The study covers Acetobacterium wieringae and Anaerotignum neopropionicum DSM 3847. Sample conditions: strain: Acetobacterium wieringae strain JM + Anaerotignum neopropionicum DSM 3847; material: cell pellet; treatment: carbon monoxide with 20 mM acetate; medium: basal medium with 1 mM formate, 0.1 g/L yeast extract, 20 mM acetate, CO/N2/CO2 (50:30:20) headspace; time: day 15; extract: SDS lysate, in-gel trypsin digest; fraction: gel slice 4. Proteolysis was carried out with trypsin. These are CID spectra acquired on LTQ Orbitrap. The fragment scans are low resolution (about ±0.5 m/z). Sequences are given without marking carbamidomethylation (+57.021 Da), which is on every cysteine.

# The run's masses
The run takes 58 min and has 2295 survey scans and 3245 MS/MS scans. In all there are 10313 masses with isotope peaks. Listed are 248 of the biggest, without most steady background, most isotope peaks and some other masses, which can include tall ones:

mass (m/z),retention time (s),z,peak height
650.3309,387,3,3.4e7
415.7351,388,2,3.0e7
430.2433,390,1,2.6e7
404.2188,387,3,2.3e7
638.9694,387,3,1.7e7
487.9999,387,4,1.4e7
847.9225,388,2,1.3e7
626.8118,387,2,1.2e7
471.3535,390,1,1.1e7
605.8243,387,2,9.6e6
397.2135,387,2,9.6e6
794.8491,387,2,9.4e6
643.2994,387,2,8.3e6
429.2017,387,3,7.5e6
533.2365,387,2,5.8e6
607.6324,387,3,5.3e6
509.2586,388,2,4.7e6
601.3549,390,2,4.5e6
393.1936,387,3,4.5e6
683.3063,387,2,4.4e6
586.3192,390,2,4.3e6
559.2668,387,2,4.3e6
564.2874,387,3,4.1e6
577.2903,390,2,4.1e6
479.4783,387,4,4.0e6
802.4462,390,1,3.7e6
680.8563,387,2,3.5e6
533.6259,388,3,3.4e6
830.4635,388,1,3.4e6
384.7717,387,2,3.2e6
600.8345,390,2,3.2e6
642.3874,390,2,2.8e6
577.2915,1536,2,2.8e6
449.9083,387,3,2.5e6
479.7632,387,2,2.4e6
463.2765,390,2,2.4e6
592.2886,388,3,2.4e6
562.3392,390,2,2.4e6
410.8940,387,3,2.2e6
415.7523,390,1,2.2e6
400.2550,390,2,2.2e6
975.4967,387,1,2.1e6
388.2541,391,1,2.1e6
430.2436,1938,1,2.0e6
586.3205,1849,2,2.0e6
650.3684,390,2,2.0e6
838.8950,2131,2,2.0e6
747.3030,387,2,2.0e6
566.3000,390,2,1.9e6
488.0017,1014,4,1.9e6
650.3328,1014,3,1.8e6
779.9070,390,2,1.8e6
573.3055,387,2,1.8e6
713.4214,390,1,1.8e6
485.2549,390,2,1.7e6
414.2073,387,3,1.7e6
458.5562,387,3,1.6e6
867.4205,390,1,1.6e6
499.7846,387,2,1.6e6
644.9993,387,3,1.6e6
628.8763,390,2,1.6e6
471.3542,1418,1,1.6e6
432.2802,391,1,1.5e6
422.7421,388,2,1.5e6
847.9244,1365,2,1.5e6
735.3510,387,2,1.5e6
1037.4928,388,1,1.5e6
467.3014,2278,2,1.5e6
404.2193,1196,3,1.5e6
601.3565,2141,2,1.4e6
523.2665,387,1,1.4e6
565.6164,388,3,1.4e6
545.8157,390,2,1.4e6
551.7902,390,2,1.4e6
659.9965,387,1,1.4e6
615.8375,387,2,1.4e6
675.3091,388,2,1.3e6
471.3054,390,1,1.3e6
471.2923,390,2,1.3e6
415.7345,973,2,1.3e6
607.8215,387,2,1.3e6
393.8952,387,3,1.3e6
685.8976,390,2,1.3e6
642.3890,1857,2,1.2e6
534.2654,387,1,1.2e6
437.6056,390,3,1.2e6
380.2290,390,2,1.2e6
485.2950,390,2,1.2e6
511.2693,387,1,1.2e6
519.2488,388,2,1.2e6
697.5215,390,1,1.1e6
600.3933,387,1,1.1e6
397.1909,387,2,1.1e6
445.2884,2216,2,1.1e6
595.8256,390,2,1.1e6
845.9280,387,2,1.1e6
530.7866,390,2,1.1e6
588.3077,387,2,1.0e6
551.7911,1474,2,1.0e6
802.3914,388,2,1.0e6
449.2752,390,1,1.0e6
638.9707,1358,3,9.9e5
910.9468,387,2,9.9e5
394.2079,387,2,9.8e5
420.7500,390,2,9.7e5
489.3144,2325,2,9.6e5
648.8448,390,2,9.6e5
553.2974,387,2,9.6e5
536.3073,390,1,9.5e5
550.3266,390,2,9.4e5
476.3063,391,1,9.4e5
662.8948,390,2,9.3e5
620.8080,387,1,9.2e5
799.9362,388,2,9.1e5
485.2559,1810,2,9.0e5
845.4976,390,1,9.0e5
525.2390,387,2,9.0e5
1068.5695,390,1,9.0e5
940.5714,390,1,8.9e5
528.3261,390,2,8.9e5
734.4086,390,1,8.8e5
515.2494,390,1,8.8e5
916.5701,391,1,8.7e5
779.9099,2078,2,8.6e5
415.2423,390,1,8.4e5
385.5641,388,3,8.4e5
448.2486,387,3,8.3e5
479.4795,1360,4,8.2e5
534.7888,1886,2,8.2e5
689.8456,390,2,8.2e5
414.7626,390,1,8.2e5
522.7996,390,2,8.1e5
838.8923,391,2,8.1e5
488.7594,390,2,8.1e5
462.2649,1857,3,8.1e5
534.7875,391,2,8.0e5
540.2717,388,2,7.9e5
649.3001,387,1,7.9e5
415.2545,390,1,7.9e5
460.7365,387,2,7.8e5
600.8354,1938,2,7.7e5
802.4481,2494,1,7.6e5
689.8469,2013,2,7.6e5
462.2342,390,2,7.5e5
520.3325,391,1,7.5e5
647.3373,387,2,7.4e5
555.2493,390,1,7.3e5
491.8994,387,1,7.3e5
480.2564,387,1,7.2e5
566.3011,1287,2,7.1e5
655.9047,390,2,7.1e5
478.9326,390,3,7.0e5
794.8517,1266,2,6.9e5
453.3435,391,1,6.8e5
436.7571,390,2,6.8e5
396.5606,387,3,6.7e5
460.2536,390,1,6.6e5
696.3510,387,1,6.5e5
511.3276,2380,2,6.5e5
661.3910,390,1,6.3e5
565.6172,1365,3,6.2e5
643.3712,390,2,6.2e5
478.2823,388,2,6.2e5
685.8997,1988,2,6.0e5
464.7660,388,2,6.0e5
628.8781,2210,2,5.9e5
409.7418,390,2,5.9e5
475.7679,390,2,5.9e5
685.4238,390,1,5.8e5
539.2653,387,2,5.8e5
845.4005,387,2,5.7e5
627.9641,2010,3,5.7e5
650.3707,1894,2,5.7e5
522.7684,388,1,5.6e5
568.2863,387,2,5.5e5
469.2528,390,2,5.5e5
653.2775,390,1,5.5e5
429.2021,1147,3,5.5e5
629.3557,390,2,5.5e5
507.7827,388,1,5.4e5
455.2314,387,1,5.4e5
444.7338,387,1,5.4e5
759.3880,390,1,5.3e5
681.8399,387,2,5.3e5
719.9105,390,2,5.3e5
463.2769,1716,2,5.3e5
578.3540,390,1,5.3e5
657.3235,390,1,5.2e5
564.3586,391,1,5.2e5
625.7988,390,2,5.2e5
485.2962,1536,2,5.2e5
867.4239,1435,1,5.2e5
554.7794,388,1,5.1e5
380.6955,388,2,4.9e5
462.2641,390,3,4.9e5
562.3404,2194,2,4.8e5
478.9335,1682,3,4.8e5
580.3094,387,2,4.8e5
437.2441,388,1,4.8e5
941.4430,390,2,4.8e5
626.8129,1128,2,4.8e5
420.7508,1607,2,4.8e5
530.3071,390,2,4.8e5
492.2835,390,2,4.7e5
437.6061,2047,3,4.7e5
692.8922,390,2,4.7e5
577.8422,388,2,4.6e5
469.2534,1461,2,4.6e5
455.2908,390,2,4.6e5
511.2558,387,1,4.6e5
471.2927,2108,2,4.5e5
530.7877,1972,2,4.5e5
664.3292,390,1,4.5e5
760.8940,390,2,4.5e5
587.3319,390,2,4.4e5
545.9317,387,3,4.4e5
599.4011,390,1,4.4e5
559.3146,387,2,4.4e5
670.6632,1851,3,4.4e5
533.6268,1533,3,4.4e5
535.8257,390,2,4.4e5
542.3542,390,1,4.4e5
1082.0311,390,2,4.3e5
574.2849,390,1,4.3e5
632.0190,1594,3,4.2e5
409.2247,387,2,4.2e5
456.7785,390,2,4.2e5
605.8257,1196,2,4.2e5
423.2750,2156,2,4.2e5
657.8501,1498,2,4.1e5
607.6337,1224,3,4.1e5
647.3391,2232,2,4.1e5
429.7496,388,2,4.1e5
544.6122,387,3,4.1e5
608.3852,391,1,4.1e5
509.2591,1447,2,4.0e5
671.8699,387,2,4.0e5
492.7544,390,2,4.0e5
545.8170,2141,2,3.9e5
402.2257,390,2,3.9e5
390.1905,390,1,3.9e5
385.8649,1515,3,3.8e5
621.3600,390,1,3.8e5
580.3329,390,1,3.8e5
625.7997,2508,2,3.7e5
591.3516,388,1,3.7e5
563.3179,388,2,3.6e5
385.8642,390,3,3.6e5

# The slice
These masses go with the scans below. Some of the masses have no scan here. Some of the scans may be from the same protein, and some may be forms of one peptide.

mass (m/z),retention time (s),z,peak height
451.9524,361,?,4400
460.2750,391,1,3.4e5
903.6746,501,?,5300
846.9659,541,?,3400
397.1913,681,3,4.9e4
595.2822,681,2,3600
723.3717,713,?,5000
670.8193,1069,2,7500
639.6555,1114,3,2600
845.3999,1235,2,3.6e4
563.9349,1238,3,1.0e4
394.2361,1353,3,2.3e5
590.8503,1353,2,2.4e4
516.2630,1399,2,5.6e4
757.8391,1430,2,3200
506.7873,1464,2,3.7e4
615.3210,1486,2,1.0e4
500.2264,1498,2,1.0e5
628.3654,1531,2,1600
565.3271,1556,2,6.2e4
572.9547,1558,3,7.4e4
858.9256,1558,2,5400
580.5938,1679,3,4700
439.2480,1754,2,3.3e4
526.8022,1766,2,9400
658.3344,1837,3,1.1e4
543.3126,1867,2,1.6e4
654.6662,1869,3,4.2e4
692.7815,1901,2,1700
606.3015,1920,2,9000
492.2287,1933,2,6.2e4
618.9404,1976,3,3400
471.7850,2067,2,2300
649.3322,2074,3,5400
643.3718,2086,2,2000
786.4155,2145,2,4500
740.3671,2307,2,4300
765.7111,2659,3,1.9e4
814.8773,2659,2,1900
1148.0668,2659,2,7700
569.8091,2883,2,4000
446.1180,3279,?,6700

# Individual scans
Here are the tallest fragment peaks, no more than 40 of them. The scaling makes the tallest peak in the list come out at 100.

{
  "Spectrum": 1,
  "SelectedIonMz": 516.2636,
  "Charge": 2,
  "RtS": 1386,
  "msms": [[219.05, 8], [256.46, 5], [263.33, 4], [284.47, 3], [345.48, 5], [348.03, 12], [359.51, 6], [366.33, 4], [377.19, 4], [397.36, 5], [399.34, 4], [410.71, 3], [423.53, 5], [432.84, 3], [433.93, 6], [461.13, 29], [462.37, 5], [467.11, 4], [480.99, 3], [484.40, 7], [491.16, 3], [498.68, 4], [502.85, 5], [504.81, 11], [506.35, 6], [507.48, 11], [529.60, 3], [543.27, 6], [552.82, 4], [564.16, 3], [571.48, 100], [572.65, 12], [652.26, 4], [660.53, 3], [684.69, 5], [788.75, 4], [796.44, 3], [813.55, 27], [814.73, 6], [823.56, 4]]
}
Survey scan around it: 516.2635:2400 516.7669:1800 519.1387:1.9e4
Matched peaks: [(359.51, "y3 +AIR"), (571.48, "y5 +PD"), (813.55, "y7 +EI"), (219.05, "b2 +AM(+15.99)"), (348.03, "b3 +E"), (461.13, "b4 +I"), (796.44, "y7-NH3"), (507.48, "precursor-H2O²⁺"), (572.65, "y5 iso1"), (814.73, "y7 iso1")]
Top candidate: AM(+15.99)EIPDAIR
Match confidence: 0.99

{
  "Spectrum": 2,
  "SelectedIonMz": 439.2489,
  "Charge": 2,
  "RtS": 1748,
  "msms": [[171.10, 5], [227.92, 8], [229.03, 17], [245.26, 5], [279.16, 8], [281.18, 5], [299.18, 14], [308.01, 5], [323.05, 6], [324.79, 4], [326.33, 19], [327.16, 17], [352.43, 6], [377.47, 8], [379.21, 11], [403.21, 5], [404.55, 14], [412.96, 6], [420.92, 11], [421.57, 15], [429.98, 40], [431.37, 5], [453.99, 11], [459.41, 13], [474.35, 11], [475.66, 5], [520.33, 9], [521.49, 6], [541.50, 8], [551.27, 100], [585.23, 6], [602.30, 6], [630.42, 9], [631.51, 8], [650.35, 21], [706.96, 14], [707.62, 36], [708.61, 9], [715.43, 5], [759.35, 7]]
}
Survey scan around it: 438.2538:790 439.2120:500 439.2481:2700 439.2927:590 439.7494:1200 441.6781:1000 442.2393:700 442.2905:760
Matched peaks: [(551.27, "y4"), (650.35, "y5 +V"), (707.62, "y6 +G"), (171.10, "b2 +GL"), (474.35, "b5 +GVF"), (602.30, "b6 +Q"), (585.23, "b6-NH3"), (299.18, "a4"), (429.98, "precursor-H2O²⁺"), (708.61, "y6 iso1")]
Top candidate: GLGVFQTR
Match confidence: 0.99

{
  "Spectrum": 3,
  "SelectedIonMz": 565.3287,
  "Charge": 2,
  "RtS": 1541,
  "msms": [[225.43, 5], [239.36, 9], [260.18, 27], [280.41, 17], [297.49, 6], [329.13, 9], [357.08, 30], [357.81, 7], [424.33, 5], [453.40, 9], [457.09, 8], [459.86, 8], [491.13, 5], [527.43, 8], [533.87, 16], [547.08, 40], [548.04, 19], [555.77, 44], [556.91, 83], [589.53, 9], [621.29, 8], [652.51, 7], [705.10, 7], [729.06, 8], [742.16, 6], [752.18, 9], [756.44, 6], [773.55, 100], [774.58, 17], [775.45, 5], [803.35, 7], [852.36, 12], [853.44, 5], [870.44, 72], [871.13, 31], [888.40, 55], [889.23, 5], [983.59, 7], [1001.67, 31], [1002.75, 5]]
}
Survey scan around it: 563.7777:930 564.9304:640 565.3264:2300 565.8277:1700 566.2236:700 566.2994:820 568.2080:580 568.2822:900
Matched peaks: [(260.18, "y2 +LK"), (589.53, "y5 +TLD"), (773.55, "y7 +PS"), (888.40, "y8 +D"), (1001.67, "y9 +I"), (357.08, "b3 +KID"), (870.44, "b8"), (756.44, "y7-NH3"), (852.36, "b8-H2O"), (329.13, "a3"), (774.58, "y7 iso1"), (889.23, "y8 iso1"), (1002.75, "y9 iso1")]
Top candidate: KIDPSTLDLK
Match confidence: 0.99

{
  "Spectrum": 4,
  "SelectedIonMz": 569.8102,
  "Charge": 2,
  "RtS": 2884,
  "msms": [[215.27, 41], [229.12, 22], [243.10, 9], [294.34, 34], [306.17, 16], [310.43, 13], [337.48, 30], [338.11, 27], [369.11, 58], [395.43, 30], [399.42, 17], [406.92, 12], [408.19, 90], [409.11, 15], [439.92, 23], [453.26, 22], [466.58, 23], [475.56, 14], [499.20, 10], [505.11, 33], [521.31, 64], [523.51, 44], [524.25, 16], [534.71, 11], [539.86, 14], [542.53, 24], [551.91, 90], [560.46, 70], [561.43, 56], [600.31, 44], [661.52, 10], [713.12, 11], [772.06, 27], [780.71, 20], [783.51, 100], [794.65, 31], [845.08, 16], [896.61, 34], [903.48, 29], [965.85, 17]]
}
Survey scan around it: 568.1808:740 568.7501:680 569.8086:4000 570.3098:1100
Matched peaks: [(294.34, "y2 +FK"), (408.19, "y3 +N"), (521.31, "y4 +I"), (783.51, "y6 +DF"), (896.61, "y7 +L"), (243.10, "b2 +EI"), (338.11, "b3-H2O"), (453.26, "b4-H2O"), (600.31, "b5-H2O"), (215.27, "a2"), (560.46, "precursor-H2O²⁺"), (409.11, "y3 iso1")]
Top candidate: EILDFINFK
Match confidence: 0.99

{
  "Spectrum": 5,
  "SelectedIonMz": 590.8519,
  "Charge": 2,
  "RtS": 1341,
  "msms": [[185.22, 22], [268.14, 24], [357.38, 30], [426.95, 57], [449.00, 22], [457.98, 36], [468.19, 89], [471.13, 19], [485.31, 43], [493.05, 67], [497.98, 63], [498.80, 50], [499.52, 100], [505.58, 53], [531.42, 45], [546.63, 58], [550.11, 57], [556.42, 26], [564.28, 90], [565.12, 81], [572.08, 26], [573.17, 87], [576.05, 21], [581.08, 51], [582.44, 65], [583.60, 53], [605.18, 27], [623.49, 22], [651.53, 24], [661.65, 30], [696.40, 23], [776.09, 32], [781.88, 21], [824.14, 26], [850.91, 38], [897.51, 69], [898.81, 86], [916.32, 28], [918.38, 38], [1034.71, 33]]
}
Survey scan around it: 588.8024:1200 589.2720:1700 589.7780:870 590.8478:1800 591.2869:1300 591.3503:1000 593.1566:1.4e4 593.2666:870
Matched peaks: [(357.38, "y3 +PLK"), (485.31, "y4 +K"), (582.44, "y5 +P"), (897.51, "y8 +DEA"), (185.22, "b2 +AL"), (696.40, "b7"), (1034.71, "b10 +KPL")]
Top candidate: ALVDEAPKPLK
Match confidence: 0.99

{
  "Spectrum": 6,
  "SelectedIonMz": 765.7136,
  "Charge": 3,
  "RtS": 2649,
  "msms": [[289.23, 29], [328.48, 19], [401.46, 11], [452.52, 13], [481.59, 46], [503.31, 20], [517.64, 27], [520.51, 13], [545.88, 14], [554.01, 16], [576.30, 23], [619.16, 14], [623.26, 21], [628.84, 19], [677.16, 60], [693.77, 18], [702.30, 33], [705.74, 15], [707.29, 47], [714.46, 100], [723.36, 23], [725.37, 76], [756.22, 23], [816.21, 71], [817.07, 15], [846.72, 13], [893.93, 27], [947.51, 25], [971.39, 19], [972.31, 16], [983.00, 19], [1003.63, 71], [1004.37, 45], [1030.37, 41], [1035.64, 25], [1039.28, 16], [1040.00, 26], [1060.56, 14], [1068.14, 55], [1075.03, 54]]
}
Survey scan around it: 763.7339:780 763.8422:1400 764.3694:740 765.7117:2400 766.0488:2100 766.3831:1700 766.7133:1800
Matched peaks: [(289.23, "y3 +AAK"), (517.64, "y5 +EV"), (846.72, "y8 +TVE"), (947.51, "y9 +T"), (1060.56, "y10 +L"), (1035.64, "b10"), (554.01, "b11²⁺ +A"), (725.37, "b14²⁺ +ELT"), (1004.37, "b19²⁺"), (1075.03, "b21²⁺ +AA")]
Top candidate: NM(+15.99)VNATM(+15.99)AGLAELTTVEEVAAK
Match confidence: 0.90

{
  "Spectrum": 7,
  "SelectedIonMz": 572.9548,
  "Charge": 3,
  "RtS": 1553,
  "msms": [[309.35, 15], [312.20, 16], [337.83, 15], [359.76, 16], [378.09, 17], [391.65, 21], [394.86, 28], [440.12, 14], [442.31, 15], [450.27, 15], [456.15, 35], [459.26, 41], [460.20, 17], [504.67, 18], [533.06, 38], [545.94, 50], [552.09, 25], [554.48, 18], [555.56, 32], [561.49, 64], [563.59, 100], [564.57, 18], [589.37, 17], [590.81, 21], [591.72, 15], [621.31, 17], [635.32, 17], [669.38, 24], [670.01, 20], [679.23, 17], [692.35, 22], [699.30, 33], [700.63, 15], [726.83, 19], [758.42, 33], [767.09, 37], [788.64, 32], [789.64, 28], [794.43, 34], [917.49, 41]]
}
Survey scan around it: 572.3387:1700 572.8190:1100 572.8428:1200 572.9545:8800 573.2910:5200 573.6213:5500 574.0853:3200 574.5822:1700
Matched peaks: [(692.35, "y6"), (767.09, "y13²⁺"), (635.32, "b6"), (391.65, "b7²⁺ +M(+15.99)"), (456.15, "b8²⁺ +E"), (563.59, "b10²⁺ +NT"), (621.31, "b11²⁺ +D"), (679.23, "b12²⁺ +D"), (394.86, "y7-H2O²⁺"), (670.01, "b12-H2O²⁺")]
Top candidate: LALHSIM(+15.99)ENTDDITK
Match confidence: 0.99

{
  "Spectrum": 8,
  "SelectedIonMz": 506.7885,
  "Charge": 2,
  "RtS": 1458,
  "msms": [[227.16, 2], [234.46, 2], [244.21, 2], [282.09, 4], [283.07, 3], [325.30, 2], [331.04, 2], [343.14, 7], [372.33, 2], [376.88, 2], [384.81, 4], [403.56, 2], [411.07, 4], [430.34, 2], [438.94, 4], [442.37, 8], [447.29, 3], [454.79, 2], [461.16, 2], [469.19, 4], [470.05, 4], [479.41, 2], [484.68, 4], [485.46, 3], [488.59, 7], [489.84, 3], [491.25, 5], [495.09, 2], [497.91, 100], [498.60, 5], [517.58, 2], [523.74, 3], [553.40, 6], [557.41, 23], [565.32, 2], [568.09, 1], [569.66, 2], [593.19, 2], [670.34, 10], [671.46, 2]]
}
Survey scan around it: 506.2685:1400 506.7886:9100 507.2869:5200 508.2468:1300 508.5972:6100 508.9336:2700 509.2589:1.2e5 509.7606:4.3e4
Matched peaks: [(442.37, "y4"), (557.41, "y5 +D"), (670.34, "y6 +I"), (244.21, "b2 +QD"), (343.14, "b3 +V"), (227.16, "b2-NH3"), (553.40, "b5-H2O"), (497.91, "precursor-H2O²⁺"), (671.46, "y6 iso1")]
Top candidate: QDVIDPVVK
Match confidence: 0.95

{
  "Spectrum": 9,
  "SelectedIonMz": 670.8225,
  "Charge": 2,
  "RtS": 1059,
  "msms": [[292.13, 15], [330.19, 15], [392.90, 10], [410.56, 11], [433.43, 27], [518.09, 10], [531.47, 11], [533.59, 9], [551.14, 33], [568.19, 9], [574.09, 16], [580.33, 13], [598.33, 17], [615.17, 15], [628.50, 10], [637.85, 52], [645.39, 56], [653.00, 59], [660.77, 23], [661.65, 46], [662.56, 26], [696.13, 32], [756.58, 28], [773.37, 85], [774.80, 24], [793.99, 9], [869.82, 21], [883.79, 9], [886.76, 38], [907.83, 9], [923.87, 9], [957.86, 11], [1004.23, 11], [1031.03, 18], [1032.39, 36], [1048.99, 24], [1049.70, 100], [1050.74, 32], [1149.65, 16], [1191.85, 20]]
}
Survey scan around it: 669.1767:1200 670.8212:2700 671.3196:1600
Matched peaks: [(531.47, "y4"), (645.39, "y5 +N"), (773.37, "y6 +Q"), (886.76, "y7 +L"), (1049.70, "y8 +Y"), (292.13, "b2 +YQ"), (568.19, "b4 +YL"), (696.13, "b5 +Q"), (1149.65, "b9-NH3"), (661.65, "precursor-H2O²⁺"), (1050.74, "y8 iso1")]
Top candidate: YQYLQNNNQR
Match confidence: 0.99

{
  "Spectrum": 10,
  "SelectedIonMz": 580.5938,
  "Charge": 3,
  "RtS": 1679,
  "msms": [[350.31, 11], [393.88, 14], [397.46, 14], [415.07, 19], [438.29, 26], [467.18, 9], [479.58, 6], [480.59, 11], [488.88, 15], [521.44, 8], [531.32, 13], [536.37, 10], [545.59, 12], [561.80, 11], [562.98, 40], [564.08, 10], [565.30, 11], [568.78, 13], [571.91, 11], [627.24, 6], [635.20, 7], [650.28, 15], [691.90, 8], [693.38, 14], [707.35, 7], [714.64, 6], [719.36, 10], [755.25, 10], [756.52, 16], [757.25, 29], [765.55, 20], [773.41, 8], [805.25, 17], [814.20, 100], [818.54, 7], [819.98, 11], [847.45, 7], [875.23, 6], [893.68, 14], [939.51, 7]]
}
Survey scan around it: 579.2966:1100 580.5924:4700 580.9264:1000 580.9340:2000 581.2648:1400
Matched peaks: [(650.28, "y5"), (765.55, "y6 +D"), (893.68, "y7 +Q"), (561.80, "y9²⁺ +TQ"), (757.25, "y12²⁺ +KDM(+15.99)"), (814.20, "y13²⁺ +N"), (847.45, "b7"), (479.58, "b8-H2O²⁺"), (719.36, "b6 or b12²⁺")]
Top candidate: INKDM(+15.99)TQQDFAEHF
Match confidence: 0.99

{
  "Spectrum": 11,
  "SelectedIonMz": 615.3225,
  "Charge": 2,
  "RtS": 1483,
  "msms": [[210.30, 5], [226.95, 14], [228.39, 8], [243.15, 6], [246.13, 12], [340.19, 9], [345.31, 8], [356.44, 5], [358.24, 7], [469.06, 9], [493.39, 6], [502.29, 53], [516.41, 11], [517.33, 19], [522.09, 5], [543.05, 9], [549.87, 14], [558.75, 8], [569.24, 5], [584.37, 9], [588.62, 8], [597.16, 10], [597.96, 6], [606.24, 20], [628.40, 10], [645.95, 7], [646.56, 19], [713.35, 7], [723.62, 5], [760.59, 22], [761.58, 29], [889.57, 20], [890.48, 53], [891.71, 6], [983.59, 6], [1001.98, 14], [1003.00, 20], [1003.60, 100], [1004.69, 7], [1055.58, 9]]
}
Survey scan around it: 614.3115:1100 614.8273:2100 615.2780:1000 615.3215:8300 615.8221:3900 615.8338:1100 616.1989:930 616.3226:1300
Matched peaks: [(246.13, "y2 +AR"), (345.31, "y3 +V"), (517.33, "y5 +N(+0.98)G"), (646.56, "y6 +E"), (761.58, "y7 +D"), (890.48, "y8 +E"), (1003.60, "y9 +L"), (502.29, "y9²⁺"), (558.75, "y10²⁺ +I"), (340.19, "b3 +IIL"), (584.37, "b5 +ED"), (713.35, "b6 +E"), (1055.58, "b10"), (228.39, "y2-H2O"), (628.40, "y6-H2O"), (493.39, "y9-H2O²⁺"), (549.87, "y10-H2O²⁺"), (606.24, "precursor-H2O²⁺"), (1004.69, "y9 iso1")]
Top candidate: IILEDEN(+0.98)GVAR
Match confidence: 0.95

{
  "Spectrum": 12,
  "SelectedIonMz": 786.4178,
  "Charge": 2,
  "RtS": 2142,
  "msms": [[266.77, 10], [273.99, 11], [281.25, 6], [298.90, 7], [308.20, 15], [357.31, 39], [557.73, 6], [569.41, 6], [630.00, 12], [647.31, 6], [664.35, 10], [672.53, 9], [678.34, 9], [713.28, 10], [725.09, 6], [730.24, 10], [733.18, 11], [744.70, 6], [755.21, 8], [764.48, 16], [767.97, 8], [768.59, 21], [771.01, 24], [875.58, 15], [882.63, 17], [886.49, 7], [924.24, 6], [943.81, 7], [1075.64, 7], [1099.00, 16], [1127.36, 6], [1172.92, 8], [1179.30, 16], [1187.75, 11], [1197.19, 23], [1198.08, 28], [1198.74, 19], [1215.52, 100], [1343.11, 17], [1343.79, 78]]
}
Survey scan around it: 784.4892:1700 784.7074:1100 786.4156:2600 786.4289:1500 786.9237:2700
Matched peaks: [(357.31, "y3 +KPL"), (569.41, "y5 +LV"), (678.34, "y13²⁺"), (273.99, "b3 +SEG"), (875.58, "b9"), (1215.52, "b12 +QLV"), (1343.79, "b13 +K"), (672.53, "b13²⁺"), (1198.74, "b12-NH3"), (647.31, "a7"), (1187.75, "a12")]
Top candidate: SEGSLNSAEQLVKPL
Match confidence: 0.98

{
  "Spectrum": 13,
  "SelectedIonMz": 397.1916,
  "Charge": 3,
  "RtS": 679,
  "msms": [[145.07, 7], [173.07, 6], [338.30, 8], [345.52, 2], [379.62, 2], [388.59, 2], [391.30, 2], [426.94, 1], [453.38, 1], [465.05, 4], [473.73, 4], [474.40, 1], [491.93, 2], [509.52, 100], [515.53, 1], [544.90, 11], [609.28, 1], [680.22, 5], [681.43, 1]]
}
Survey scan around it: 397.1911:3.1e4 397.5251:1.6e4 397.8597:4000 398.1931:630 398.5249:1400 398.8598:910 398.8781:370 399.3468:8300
Matched peaks: [(338.30, "y2 +YR"), (473.73, "y7²⁺"), (509.52, "y8²⁺ +A"), (544.90, "y9²⁺ +A"), (173.07, "b2 +TA"), (465.05, "y7-H2O²⁺"), (145.07, "a2"), (391.30, "precursor-H2O³⁺")]
Top candidate: TAAQEVHDYR
Match confidence: 0.99

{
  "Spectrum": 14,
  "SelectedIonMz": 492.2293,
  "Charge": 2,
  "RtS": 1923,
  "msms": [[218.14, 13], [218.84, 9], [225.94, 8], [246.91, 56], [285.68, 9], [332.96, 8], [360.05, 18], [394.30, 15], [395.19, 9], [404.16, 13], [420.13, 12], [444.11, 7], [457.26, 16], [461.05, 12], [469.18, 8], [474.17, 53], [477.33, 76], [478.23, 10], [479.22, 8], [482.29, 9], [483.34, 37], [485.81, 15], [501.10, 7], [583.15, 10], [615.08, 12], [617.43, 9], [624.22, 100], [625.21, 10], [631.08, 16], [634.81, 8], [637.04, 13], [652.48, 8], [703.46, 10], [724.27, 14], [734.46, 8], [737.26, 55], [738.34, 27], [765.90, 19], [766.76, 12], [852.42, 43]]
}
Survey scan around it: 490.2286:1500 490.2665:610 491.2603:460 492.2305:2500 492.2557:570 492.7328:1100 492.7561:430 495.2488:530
Matched peaks: [(218.14, "y2 +AK"), (332.96, "y3 +D"), (420.13, "y4 +S"), (477.33, "y5 +G"), (624.22, "y6 +F"), (737.26, "y7 +L"), (852.42, "y8 +D"), (246.91, "b2 +MD"), (360.05, "b3 +L"), (218.84, "a2"), (483.34, "precursor-H2O²⁺"), (478.23, "y5 iso1"), (625.21, "y6 iso1"), (738.34, "y7 iso1")]
Top candidate: MDLFGSDAK
Match confidence: 0.99

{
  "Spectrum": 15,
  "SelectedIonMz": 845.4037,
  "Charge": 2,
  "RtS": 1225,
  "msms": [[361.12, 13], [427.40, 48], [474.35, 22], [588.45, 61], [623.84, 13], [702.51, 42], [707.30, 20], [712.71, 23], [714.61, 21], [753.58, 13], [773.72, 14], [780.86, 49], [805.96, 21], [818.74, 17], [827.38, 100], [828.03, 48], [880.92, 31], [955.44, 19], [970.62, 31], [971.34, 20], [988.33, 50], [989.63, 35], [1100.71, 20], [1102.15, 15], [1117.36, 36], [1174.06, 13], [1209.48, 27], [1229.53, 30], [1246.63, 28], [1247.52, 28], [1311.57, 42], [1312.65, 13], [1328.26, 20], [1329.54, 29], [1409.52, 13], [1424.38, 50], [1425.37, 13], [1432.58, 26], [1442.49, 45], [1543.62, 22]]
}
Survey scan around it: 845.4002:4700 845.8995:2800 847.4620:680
Matched peaks: [(361.12, "y3 +ITK"), (474.35, "y4 +L"), (588.45, "y5 +N"), (702.51, "y6 +N"), (773.72, "y7 +A"), (1117.36, "y10 +ETN"), (1246.63, "y11 +E"), (623.84, "y11²⁺"), (1432.58, "y13 +GE"), (780.86, "y14²⁺ +Q"), (1102.15, "b10"), (1329.54, "b12 +NL"), (1442.49, "b13 +I"), (1543.62, "b14 +T"), (1229.53, "y11-NH3"), (971.34, "b9-NH3"), (1311.57, "b12-H2O"), (988.33, "b9 or y9"), (1312.65, "b12-H2O iso1")]
Top candidate: EQGEEETNANNLITK
Match confidence: 0.99

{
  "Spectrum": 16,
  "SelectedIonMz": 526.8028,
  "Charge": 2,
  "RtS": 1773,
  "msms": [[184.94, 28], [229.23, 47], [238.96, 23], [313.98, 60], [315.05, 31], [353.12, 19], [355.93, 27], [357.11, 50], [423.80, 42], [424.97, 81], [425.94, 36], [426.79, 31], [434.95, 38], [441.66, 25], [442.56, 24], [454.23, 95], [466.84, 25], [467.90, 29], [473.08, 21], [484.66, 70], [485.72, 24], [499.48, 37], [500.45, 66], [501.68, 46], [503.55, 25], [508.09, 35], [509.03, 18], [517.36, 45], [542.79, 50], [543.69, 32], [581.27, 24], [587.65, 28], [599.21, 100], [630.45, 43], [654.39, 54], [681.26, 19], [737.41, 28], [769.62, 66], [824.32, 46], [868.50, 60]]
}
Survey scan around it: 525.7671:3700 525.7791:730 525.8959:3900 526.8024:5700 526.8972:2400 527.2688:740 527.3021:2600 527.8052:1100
Against scan 5, this peptide measures about 128.10 Da lighter. Shared peaks include scan 5's b2. Moved by the same mass: scan 5's y3 to 229.23 (y2 here), y4 to 357.11 (y3 here), y5 to 454.23 (y4 here), y8 to 769.62 (y7 here).
Matched peaks: [(229.23, "y2 +PL"), (357.11, "y3 +K"), (454.23, "y4 +P"), (654.39, "y6 +EA"), (769.62, "y7 +D"), (868.50, "y8 +V"), (434.95, "y8²⁺"), (184.94, "b2 +AL"), (599.21, "b6"), (824.32, "b8 +PK"), (581.27, "b6-H2O")]
Top candidate: ALVDEAPKPL
Match confidence: 0.99

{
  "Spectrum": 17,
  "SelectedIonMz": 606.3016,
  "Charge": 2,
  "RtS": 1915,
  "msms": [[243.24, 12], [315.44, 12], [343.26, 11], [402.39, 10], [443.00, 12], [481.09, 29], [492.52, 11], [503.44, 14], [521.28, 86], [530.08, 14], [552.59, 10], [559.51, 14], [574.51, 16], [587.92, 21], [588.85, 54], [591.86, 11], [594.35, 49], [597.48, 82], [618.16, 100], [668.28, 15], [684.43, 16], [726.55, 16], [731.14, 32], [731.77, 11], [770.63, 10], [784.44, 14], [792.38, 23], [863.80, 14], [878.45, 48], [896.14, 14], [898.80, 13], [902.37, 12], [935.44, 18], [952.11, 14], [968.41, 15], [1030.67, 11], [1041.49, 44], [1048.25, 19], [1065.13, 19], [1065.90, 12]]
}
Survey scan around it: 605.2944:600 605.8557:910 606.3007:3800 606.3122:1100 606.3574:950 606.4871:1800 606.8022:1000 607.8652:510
Matched peaks: [(618.16, "y5"), (731.14, "y6 +L"), (878.45, "y7 +M(+15.99)"), (1041.49, "y8 +Y"), (521.28, "y8²⁺"), (481.09, "b4"), (594.35, "b5 +L"), (952.11, "b8 +DNE"), (1048.25, "b9-NH3"), (597.48, "precursor-H2O²⁺")]
Top candidate: GLYM(+15.99)LDNELK
Match confidence: 0.98

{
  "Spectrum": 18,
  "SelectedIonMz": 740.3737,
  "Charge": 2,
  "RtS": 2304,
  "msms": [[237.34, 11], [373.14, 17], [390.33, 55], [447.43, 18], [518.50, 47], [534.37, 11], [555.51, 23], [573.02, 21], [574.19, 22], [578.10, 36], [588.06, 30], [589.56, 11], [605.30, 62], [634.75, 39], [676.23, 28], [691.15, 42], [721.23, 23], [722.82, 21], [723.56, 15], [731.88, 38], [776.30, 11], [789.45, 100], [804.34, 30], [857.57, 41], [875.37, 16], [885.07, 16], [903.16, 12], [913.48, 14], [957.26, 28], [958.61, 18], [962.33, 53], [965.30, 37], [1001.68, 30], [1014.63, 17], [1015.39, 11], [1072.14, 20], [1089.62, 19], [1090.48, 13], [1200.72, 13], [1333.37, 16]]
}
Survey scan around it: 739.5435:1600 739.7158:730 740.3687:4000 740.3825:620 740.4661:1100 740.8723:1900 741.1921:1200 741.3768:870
Matched peaks: [(390.33, "y3 +DQK"), (447.43, "y4 +G"), (518.50, "y5 +A"), (605.30, "y6 +S"), (676.23, "y7 +A"), (789.45, "y8 +L"), (1001.68, "y10 +VI"), (578.10, "b5"), (691.15, "b6 +I"), (804.34, "b7 +L"), (875.37, "b8 +A"), (962.33, "b9 +S"), (373.14, "y3-NH3"), (857.57, "b8-H2O")]
Top candidate: TDFDVILASAGDQK
Match confidence: 0.99

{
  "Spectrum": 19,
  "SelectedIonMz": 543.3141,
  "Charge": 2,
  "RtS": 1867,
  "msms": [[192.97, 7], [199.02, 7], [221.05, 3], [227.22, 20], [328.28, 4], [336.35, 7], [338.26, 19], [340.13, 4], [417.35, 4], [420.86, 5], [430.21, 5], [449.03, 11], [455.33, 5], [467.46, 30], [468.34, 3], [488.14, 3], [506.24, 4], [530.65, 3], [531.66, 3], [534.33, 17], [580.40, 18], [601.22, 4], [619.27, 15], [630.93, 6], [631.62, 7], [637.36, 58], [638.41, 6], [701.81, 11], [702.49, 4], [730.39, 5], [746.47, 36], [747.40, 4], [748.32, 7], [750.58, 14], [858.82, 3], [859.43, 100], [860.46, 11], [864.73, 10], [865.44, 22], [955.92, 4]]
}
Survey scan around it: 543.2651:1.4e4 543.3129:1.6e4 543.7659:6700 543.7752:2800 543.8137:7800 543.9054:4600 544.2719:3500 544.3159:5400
Matched peaks: [(417.35, "y4"), (746.47, "y7 +DDV"), (859.43, "y8 +I"), (227.22, "b2 +IL"), (340.13, "b3 +I"), (455.33, "b4 +D"), (865.44, "b8-NH3"), (534.33, "precursor-H2O²⁺"), (747.40, "y7 iso1"), (860.46, "y8 iso1")]
Top candidate: ILIDDVNVGK
Match confidence: 0.80
Could also be: something else (0.20)

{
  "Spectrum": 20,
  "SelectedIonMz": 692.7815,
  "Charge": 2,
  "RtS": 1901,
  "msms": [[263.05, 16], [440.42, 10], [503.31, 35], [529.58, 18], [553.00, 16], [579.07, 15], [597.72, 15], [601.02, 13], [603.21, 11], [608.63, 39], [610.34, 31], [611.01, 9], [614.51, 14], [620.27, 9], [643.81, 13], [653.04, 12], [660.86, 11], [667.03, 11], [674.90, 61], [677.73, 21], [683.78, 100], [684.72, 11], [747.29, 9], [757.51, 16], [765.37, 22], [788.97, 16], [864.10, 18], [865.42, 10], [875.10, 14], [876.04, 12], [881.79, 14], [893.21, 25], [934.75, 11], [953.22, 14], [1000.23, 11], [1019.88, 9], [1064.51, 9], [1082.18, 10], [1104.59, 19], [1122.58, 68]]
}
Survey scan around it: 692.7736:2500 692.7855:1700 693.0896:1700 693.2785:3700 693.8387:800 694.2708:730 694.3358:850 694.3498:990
Matched peaks: [(503.31, "y4"), (765.37, "y6 +DF"), (893.21, "y7 +Q"), (1122.58, "y9 +TQ"), (263.05, "b2 +DM(+15.99)"), (620.27, "b5 +TQQ"), (953.22, "b8 +DFA"), (610.34, "b10²⁺ +EH"), (747.29, "y6-H2O"), (603.21, "b5-NH3"), (865.42, "b7-NH3"), (1064.51, "b9-H2O"), (683.78, "precursor-H2O²⁺")]
Top candidate: DM(+15.99)TQQDFAEHF
Match confidence: 0.99

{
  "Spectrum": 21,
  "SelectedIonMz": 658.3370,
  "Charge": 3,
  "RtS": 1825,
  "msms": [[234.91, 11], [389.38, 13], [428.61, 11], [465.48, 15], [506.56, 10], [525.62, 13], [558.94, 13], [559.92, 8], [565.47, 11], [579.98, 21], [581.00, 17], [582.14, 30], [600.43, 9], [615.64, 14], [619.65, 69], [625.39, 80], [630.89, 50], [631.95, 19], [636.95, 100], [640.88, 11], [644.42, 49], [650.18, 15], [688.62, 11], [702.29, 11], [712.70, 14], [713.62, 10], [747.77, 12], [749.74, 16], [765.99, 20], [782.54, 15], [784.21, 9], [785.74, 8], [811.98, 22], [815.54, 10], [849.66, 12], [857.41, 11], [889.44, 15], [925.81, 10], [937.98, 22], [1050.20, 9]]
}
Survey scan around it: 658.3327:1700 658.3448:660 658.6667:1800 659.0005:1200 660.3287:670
Matched peaks: [(579.98, "y12²⁺"), (765.99, "y16²⁺"), (889.44, "y18²⁺ +M(+15.99)V"), (625.39, "y19³⁺ +P"), (702.29, "b7"), (525.62, "b10²⁺ +IPH"), (582.14, "b11²⁺ +L"), (688.62, "b13²⁺ +VN"), (815.54, "y17²⁺ or b8")]
Top candidate: VPM(+15.99)VGTTIPHLVNGEAGAGH
Match confidence: 0.60
Could also be: something else (0.40)

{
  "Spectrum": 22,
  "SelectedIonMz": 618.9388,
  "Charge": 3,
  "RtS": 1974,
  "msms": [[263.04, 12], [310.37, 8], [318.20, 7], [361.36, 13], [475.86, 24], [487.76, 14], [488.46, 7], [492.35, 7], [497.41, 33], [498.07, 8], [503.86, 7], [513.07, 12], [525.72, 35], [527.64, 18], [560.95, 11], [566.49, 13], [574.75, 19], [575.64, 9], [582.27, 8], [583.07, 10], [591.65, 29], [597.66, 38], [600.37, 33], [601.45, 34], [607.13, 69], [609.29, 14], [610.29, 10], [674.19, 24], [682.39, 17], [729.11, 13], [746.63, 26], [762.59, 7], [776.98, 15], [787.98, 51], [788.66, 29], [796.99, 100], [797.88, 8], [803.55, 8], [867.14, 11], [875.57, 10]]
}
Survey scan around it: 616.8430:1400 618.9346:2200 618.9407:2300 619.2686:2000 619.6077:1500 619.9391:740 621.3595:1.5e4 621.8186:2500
Matched peaks: [(560.95, "y9²⁺"), (682.39, "y11²⁺ +QD"), (746.63, "y12²⁺ +Q"), (498.07, "y12³⁺"), (796.99, "y13²⁺ +T"), (263.04, "b2 +DM(+15.99)"), (601.45, "b10-H2O²⁺")]
Top candidate: DM(+15.99)TQQDFAEHFDLNK
Match confidence: 0.90

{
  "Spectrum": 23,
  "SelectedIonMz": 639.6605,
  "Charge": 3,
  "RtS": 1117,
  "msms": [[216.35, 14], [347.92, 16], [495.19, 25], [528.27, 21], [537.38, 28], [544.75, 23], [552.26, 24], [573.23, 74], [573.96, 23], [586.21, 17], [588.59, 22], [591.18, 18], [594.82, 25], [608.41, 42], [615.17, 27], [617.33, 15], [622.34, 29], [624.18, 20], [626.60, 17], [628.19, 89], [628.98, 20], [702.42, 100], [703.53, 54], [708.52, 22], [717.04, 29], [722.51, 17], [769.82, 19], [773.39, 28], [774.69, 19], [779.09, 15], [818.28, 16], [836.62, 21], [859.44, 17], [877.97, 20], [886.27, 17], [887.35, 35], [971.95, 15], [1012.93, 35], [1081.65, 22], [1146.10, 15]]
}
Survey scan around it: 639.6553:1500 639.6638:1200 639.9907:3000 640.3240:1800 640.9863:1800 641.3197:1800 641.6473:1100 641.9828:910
Relative to scan 15, this peptide measures about 227.17 Da heavier. Shared peaks include that scan's y5, y6, y7 and y11²⁺.
Matched peaks: [(588.59, "y5"), (702.42, "y6 +N"), (773.39, "y7 +A"), (887.35, "y8 +N"), (495.19, "y9²⁺ +T"), (624.18, "y11²⁺ +EE"), (717.04, "y13²⁺ +GE"), (573.23, "b10²⁺"), (608.41, "b11²⁺ +A"), (722.51, "b13²⁺ +NN"), (779.09, "b14²⁺ +L"), (886.27, "b16²⁺ +IT"), (836.62, "y15-H2O²⁺"), (769.82, "b14-H2O²⁺"), (703.53, "y6 iso1")]
Top candidate: VKEQGEEETNANNLITK
Match confidence: 0.99

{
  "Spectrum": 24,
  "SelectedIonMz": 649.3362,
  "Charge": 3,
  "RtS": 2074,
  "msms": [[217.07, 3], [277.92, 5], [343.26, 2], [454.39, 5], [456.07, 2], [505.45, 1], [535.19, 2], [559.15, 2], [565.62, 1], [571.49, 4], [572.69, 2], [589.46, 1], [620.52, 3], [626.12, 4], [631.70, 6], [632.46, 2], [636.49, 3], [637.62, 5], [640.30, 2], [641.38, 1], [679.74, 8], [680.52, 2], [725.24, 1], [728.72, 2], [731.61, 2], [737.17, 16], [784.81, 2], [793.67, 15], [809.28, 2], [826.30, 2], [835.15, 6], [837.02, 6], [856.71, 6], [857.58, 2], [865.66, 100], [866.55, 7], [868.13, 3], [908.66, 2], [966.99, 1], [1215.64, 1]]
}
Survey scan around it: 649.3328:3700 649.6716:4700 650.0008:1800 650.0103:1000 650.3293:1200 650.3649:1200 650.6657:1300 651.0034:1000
Matched peaks: [(636.49, "y11²⁺"), (679.74, "y12²⁺ +S"), (737.17, "y13²⁺ +N"), (793.67, "y14²⁺ +L"), (837.02, "y15²⁺ +S"), (865.66, "y16²⁺ +G"), (620.52, "y17³⁺ +E"), (217.07, "b2 +SE"), (1215.64, "b12"), (835.15, "b16²⁺"), (343.26, "b4-H2O")]
Top candidate: SEGSLNSAEQLVKPLDMK
Match confidence: 0.90

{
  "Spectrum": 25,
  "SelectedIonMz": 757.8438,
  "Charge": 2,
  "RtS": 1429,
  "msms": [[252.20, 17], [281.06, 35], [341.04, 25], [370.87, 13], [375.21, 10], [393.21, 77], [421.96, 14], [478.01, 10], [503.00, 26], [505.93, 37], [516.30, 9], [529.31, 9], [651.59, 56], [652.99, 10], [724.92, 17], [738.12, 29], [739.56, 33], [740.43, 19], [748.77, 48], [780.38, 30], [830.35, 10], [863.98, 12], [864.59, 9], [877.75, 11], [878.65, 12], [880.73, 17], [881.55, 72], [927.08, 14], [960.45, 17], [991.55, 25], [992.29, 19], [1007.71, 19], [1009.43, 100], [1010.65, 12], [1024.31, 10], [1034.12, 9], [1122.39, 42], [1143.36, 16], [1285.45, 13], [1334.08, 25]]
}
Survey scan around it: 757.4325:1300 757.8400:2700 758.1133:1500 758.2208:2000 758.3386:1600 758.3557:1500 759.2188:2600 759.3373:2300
Matched peaks: [(651.59, "y6"), (780.38, "y7 +E"), (881.55, "y8 +T"), (1009.43, "y9 +Q"), (1122.39, "y10 +I"), (1285.45, "y11 +Y"), (393.21, "b3 +NDY"), (991.55, "y9-H2O"), (375.21, "b3-H2O"), (960.45, "b9-H2O"), (748.77, "precursor-H2O²⁺")]
Top candidate: NDYIQTEGGDFQK
Match confidence: 0.99

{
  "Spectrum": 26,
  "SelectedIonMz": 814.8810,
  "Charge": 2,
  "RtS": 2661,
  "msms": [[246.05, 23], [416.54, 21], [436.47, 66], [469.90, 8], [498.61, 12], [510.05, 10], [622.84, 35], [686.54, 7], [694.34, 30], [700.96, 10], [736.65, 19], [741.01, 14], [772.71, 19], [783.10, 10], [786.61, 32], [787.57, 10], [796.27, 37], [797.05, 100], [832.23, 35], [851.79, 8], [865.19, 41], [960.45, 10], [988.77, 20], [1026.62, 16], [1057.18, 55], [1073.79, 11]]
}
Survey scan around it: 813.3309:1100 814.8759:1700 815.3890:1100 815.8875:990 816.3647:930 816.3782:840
Matched peaks: no ion series assigned
Top candidate: no peptide assigned

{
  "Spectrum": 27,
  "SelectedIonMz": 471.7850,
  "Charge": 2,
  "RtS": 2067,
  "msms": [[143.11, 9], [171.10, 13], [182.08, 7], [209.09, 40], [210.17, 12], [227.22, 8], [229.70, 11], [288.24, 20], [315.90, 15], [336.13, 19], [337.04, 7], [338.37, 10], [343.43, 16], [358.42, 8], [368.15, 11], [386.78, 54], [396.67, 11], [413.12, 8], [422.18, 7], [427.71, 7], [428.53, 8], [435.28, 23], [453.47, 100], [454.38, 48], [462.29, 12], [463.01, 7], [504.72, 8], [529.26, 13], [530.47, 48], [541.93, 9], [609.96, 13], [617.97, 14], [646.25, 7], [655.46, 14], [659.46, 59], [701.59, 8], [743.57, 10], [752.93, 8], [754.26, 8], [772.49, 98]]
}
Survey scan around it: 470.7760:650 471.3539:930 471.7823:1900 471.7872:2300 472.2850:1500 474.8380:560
Matched peaks: [(288.24, "y2 +IR"), (530.47, "y4 +EL"), (659.46, "y5 +E"), (772.49, "y6 +I"), (386.78, "y6²⁺"), (171.10, "b2 +AV"), (413.12, "b4 +IE"), (655.46, "b6 +EL"), (143.11, "a2"), (463.01, "precursor-H2O²⁺")]
Top candidate: AVIEELIR
Match confidence: 0.99

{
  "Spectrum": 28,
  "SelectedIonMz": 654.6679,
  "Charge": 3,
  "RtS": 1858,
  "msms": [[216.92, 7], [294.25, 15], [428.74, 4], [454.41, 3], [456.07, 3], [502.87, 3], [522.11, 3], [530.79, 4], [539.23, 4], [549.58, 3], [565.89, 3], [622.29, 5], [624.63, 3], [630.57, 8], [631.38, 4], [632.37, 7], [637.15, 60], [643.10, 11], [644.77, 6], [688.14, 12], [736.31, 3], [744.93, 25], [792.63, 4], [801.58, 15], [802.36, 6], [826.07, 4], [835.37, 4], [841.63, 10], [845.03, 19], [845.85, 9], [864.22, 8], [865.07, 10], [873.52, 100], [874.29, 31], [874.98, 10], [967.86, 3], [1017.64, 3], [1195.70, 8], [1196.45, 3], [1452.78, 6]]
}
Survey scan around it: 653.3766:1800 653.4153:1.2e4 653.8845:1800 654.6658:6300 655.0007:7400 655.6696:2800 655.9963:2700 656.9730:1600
Compared with scan 24, the neutral mass is about 16.00 Da heavier. Recurring here: scan 24's b2. Moved by the same mass, divided by the ion's charge: that scan's y11²⁺ to 644.77, y12²⁺ to 688.14, y13²⁺ to 744.93, y14²⁺ to 801.58, y15²⁺ to 845.03.
Matched peaks: [(294.25, "y2 +M(+15.99)K"), (522.11, "y4 +LD"), (644.77, "y11²⁺"), (688.14, "y12²⁺ +S"), (744.93, "y13²⁺ +N"), (801.58, "y14²⁺ +L"), (845.03, "y15²⁺ +S"), (873.52, "y16²⁺ +G"), (216.92, "b2 +SE"), (874.98, "b9"), (864.22, "y16-H2O²⁺"), (456.07, "b5-H2O"), (549.58, "b11-H2O²⁺")]
Top candidate: SEGSLNSAEQLVKPLDM(+15.99)K
Match confidence: 0.99

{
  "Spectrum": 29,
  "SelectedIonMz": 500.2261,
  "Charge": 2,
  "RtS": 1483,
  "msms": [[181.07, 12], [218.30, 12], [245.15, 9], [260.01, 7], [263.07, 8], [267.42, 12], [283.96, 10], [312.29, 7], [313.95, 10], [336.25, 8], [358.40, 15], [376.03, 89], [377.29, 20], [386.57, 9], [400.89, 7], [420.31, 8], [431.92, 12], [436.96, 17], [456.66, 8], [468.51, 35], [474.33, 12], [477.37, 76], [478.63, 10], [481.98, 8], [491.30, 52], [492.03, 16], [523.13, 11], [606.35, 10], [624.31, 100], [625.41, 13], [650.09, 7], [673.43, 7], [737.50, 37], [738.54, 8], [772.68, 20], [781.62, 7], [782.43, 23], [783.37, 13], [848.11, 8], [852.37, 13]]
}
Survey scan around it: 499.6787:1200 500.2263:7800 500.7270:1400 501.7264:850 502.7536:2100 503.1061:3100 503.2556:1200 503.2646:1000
Against scan 14, this peptide measures about 15.99 Da heavier. The peaks in common include that scan's y2, y4, y5, y6, y7 and y8. Shifted by that mass: scan 14's b2 to 263.07, b3 to 376.03.
Matched peaks: [(218.30, "y2 +AK"), (420.31, "y4 +SD"), (477.37, "y5 +G"), (624.31, "y6 +F"), (737.50, "y7 +L"), (852.37, "y8 +D"), (263.07, "b2 +M(+15.99)D"), (376.03, "b3 +L"), (523.13, "b4 +F"), (782.43, "b7 +GSD"), (606.35, "y6-H2O"), (245.15, "b2-H2O"), (358.40, "b3-H2O"), (491.30, "precursor-H2O²⁺"), (625.41, "y6 iso1"), (738.54, "y7 iso1"), (783.37, "b7 iso1")]
Top candidate: M(+15.99)DLFGSDAK
Match confidence: 0.99

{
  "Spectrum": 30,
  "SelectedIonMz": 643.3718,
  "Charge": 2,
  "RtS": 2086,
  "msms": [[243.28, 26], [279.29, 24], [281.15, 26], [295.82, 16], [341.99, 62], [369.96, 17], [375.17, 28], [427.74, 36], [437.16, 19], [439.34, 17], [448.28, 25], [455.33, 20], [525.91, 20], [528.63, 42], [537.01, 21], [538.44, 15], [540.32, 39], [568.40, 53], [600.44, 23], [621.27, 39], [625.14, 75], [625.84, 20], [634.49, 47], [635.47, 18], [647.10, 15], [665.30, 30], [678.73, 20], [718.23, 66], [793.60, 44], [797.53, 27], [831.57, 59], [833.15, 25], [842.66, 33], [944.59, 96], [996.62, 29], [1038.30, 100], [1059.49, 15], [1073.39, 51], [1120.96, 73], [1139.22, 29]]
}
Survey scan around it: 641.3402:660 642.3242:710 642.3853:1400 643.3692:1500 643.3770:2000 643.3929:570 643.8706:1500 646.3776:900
Matched peaks: [(718.23, "y6"), (831.57, "y7 +L"), (944.59, "y8 +L"), (1073.39, "y9 +E"), (341.99, "b3 +VIE"), (455.33, "b4 +L"), (568.40, "b5 +L"), (797.53, "b7 +ND"), (1038.30, "b9 +QI"), (437.16, "b4-H2O"), (634.49, "precursor-H2O²⁺")]
Top candidate: VIELLNDQITK
Match confidence: 0.99

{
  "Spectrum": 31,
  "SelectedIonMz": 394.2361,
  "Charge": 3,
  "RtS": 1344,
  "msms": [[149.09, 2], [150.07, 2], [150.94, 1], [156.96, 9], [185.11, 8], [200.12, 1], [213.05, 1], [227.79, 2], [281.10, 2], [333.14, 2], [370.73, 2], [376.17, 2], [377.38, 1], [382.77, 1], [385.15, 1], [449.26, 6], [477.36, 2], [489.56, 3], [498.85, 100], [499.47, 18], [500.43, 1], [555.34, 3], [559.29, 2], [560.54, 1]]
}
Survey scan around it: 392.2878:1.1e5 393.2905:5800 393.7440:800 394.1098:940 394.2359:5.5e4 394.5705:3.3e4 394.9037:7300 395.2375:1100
Matched peaks: [(449.26, "y8²⁺"), (498.85, "y9²⁺ +V"), (555.34, "y10²⁺ +L"), (185.11, "b2 +AL"), (156.96, "a2")]
Top candidate: ALVDEAPKPLK
Match confidence: 0.90

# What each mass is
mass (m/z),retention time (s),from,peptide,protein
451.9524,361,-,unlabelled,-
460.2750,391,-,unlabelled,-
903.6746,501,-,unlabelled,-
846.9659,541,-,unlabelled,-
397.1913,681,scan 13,TAAQEVHDYR,ftn
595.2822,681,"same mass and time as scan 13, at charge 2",TAAQEVHDYR,ftn
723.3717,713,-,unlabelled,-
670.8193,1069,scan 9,YQYLQNNNQR,ftn
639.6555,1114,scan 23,VKEQGEEETNANNLITK,ftn
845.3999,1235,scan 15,EQGEEETNANNLITK,ftn
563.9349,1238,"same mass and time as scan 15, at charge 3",EQGEEETNANNLITK,ftn
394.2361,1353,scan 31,ALVDEAPKPLK,rplL
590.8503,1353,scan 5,ALVDEAPKPLK,rplL
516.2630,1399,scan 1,AM(+15.99)EIPDAIR,rpsE
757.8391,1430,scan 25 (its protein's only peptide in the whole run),NDYIQTEGGDFQK,Uncharacterized protein (A0A1F2PLP8) (rests on one peptide)
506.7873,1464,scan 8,QDVIDPVVK,DUF948 domain-containing protein (A0A1F2PEY7)
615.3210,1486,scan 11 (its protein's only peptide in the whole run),IILEDEN(+0.98)GVAR,DUF1292 domain-containing protein (A0A5D0WU81) (rests on one peptide)
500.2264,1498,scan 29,M(+15.99)DLFGSDAK,ftn
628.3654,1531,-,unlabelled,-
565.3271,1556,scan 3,KIDPSTLDLK,rpsE
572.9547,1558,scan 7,LALHSIM(+15.99)ENTDDITK,DUF948 domain-containing protein (A0A1F2PEY7)
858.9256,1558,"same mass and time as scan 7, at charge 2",LALHSIM(+15.99)ENTDDITK,DUF948 domain-containing protein (A0A1F2PEY7)
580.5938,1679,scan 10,INKDM(+15.99)TQQDFAEHF,HTH-type transcriptional regulator Xre (A0A1F2PNE2)
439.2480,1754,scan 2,GLGVFQTR,DUF948 domain-containing protein (A0A1F2PEY7)
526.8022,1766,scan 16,ALVDEAPKPL,rplL
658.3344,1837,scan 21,VPM(+15.99)VGTTIPHLVNGEAGAGH (uncertain),"rpsE, if the peptide is right"
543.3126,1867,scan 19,ILIDDVNVGK (uncertain),"Endosialidase (A0A136WGI6), if the peptide is right"
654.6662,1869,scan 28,SEGSLNSAEQLVKPLDM(+15.99)K,HTH-type transcriptional regulator Xre (A0A1F2PNE2)
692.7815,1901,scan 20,DM(+15.99)TQQDFAEHF,HTH-type transcriptional regulator Xre (A0A1F2PNE2)
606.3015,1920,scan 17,GLYM(+15.99)LDNELK,ftn
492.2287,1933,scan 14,MDLFGSDAK,ftn
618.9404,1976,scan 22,DM(+15.99)TQQDFAEHFDLNK,HTH-type transcriptional regulator Xre (A0A1F2PNE2)
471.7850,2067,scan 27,AVIEELIR,Endosialidase (A0A136WGI6)
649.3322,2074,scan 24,SEGSLNSAEQLVKPLDMK,HTH-type transcriptional regulator Xre (A0A1F2PNE2)
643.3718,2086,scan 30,VIELLNDQITK,ftn
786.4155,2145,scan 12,SEGSLNSAEQLVKPL,HTH-type transcriptional regulator Xre (A0A1F2PNE2)
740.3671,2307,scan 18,TDFDVILASAGDQK,rplL
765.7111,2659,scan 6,NM(+15.99)VNATM(+15.99)AGLAELTTVEEVAAK,rpsE
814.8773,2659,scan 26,unlabelled,-
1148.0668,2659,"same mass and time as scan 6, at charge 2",NM(+15.99)VNATM(+15.99)AGLAELTTVEEVAAK,rpsE
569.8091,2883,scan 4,EILDFINFK,HTH-type transcriptional regulator Xre (A0A1F2PNE2)
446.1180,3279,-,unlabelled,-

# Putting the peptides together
- Scans 1, 3 and 6: 3 peptides of Small ribosomal subunit protein uS5 (rpsE, A0A1F2PKD7, Acetobacterium wieringae). These scans cover residues 5-14, 55-63 and 137-158 of its 168 residues. Scan 21 may belong here too.
- Scans 2, 7 and 8: 3 peptides of DUF948 domain-containing protein (ACWI_25790, A0A1F2PEY7, Acetobacterium wieringae). These scans cover residues 50-64, 89-97 and 105-112 of its 118 residues.
- Scans 4, 10, 12, 20, 22, 24 and 28: 6 peptides of HTH-type transcriptional regulator Xre (xre_1, A0A1F2PNE2, Acetobacterium wieringae). These scans cover residues 13-30, 79-96 and 114-122 of its 135 residues.
- Scans 5, 16, 18 and 31: 3 peptides of Large ribosomal subunit protein bL12 (rplL, A0A1F2PDB3, Acetobacterium wieringae). These scans cover residues 59-72 and 92-102 of its 127 residues.
- Scans 9, 13, 14, 15, 17, 23, 29 and 30: 7 peptides of Ferritin (ftn, A0A136WFG9, Anaerotignum neopropionicum). These scans cover residues 6-16, 58-67, 106-115 and 124-159 of its 170 residues.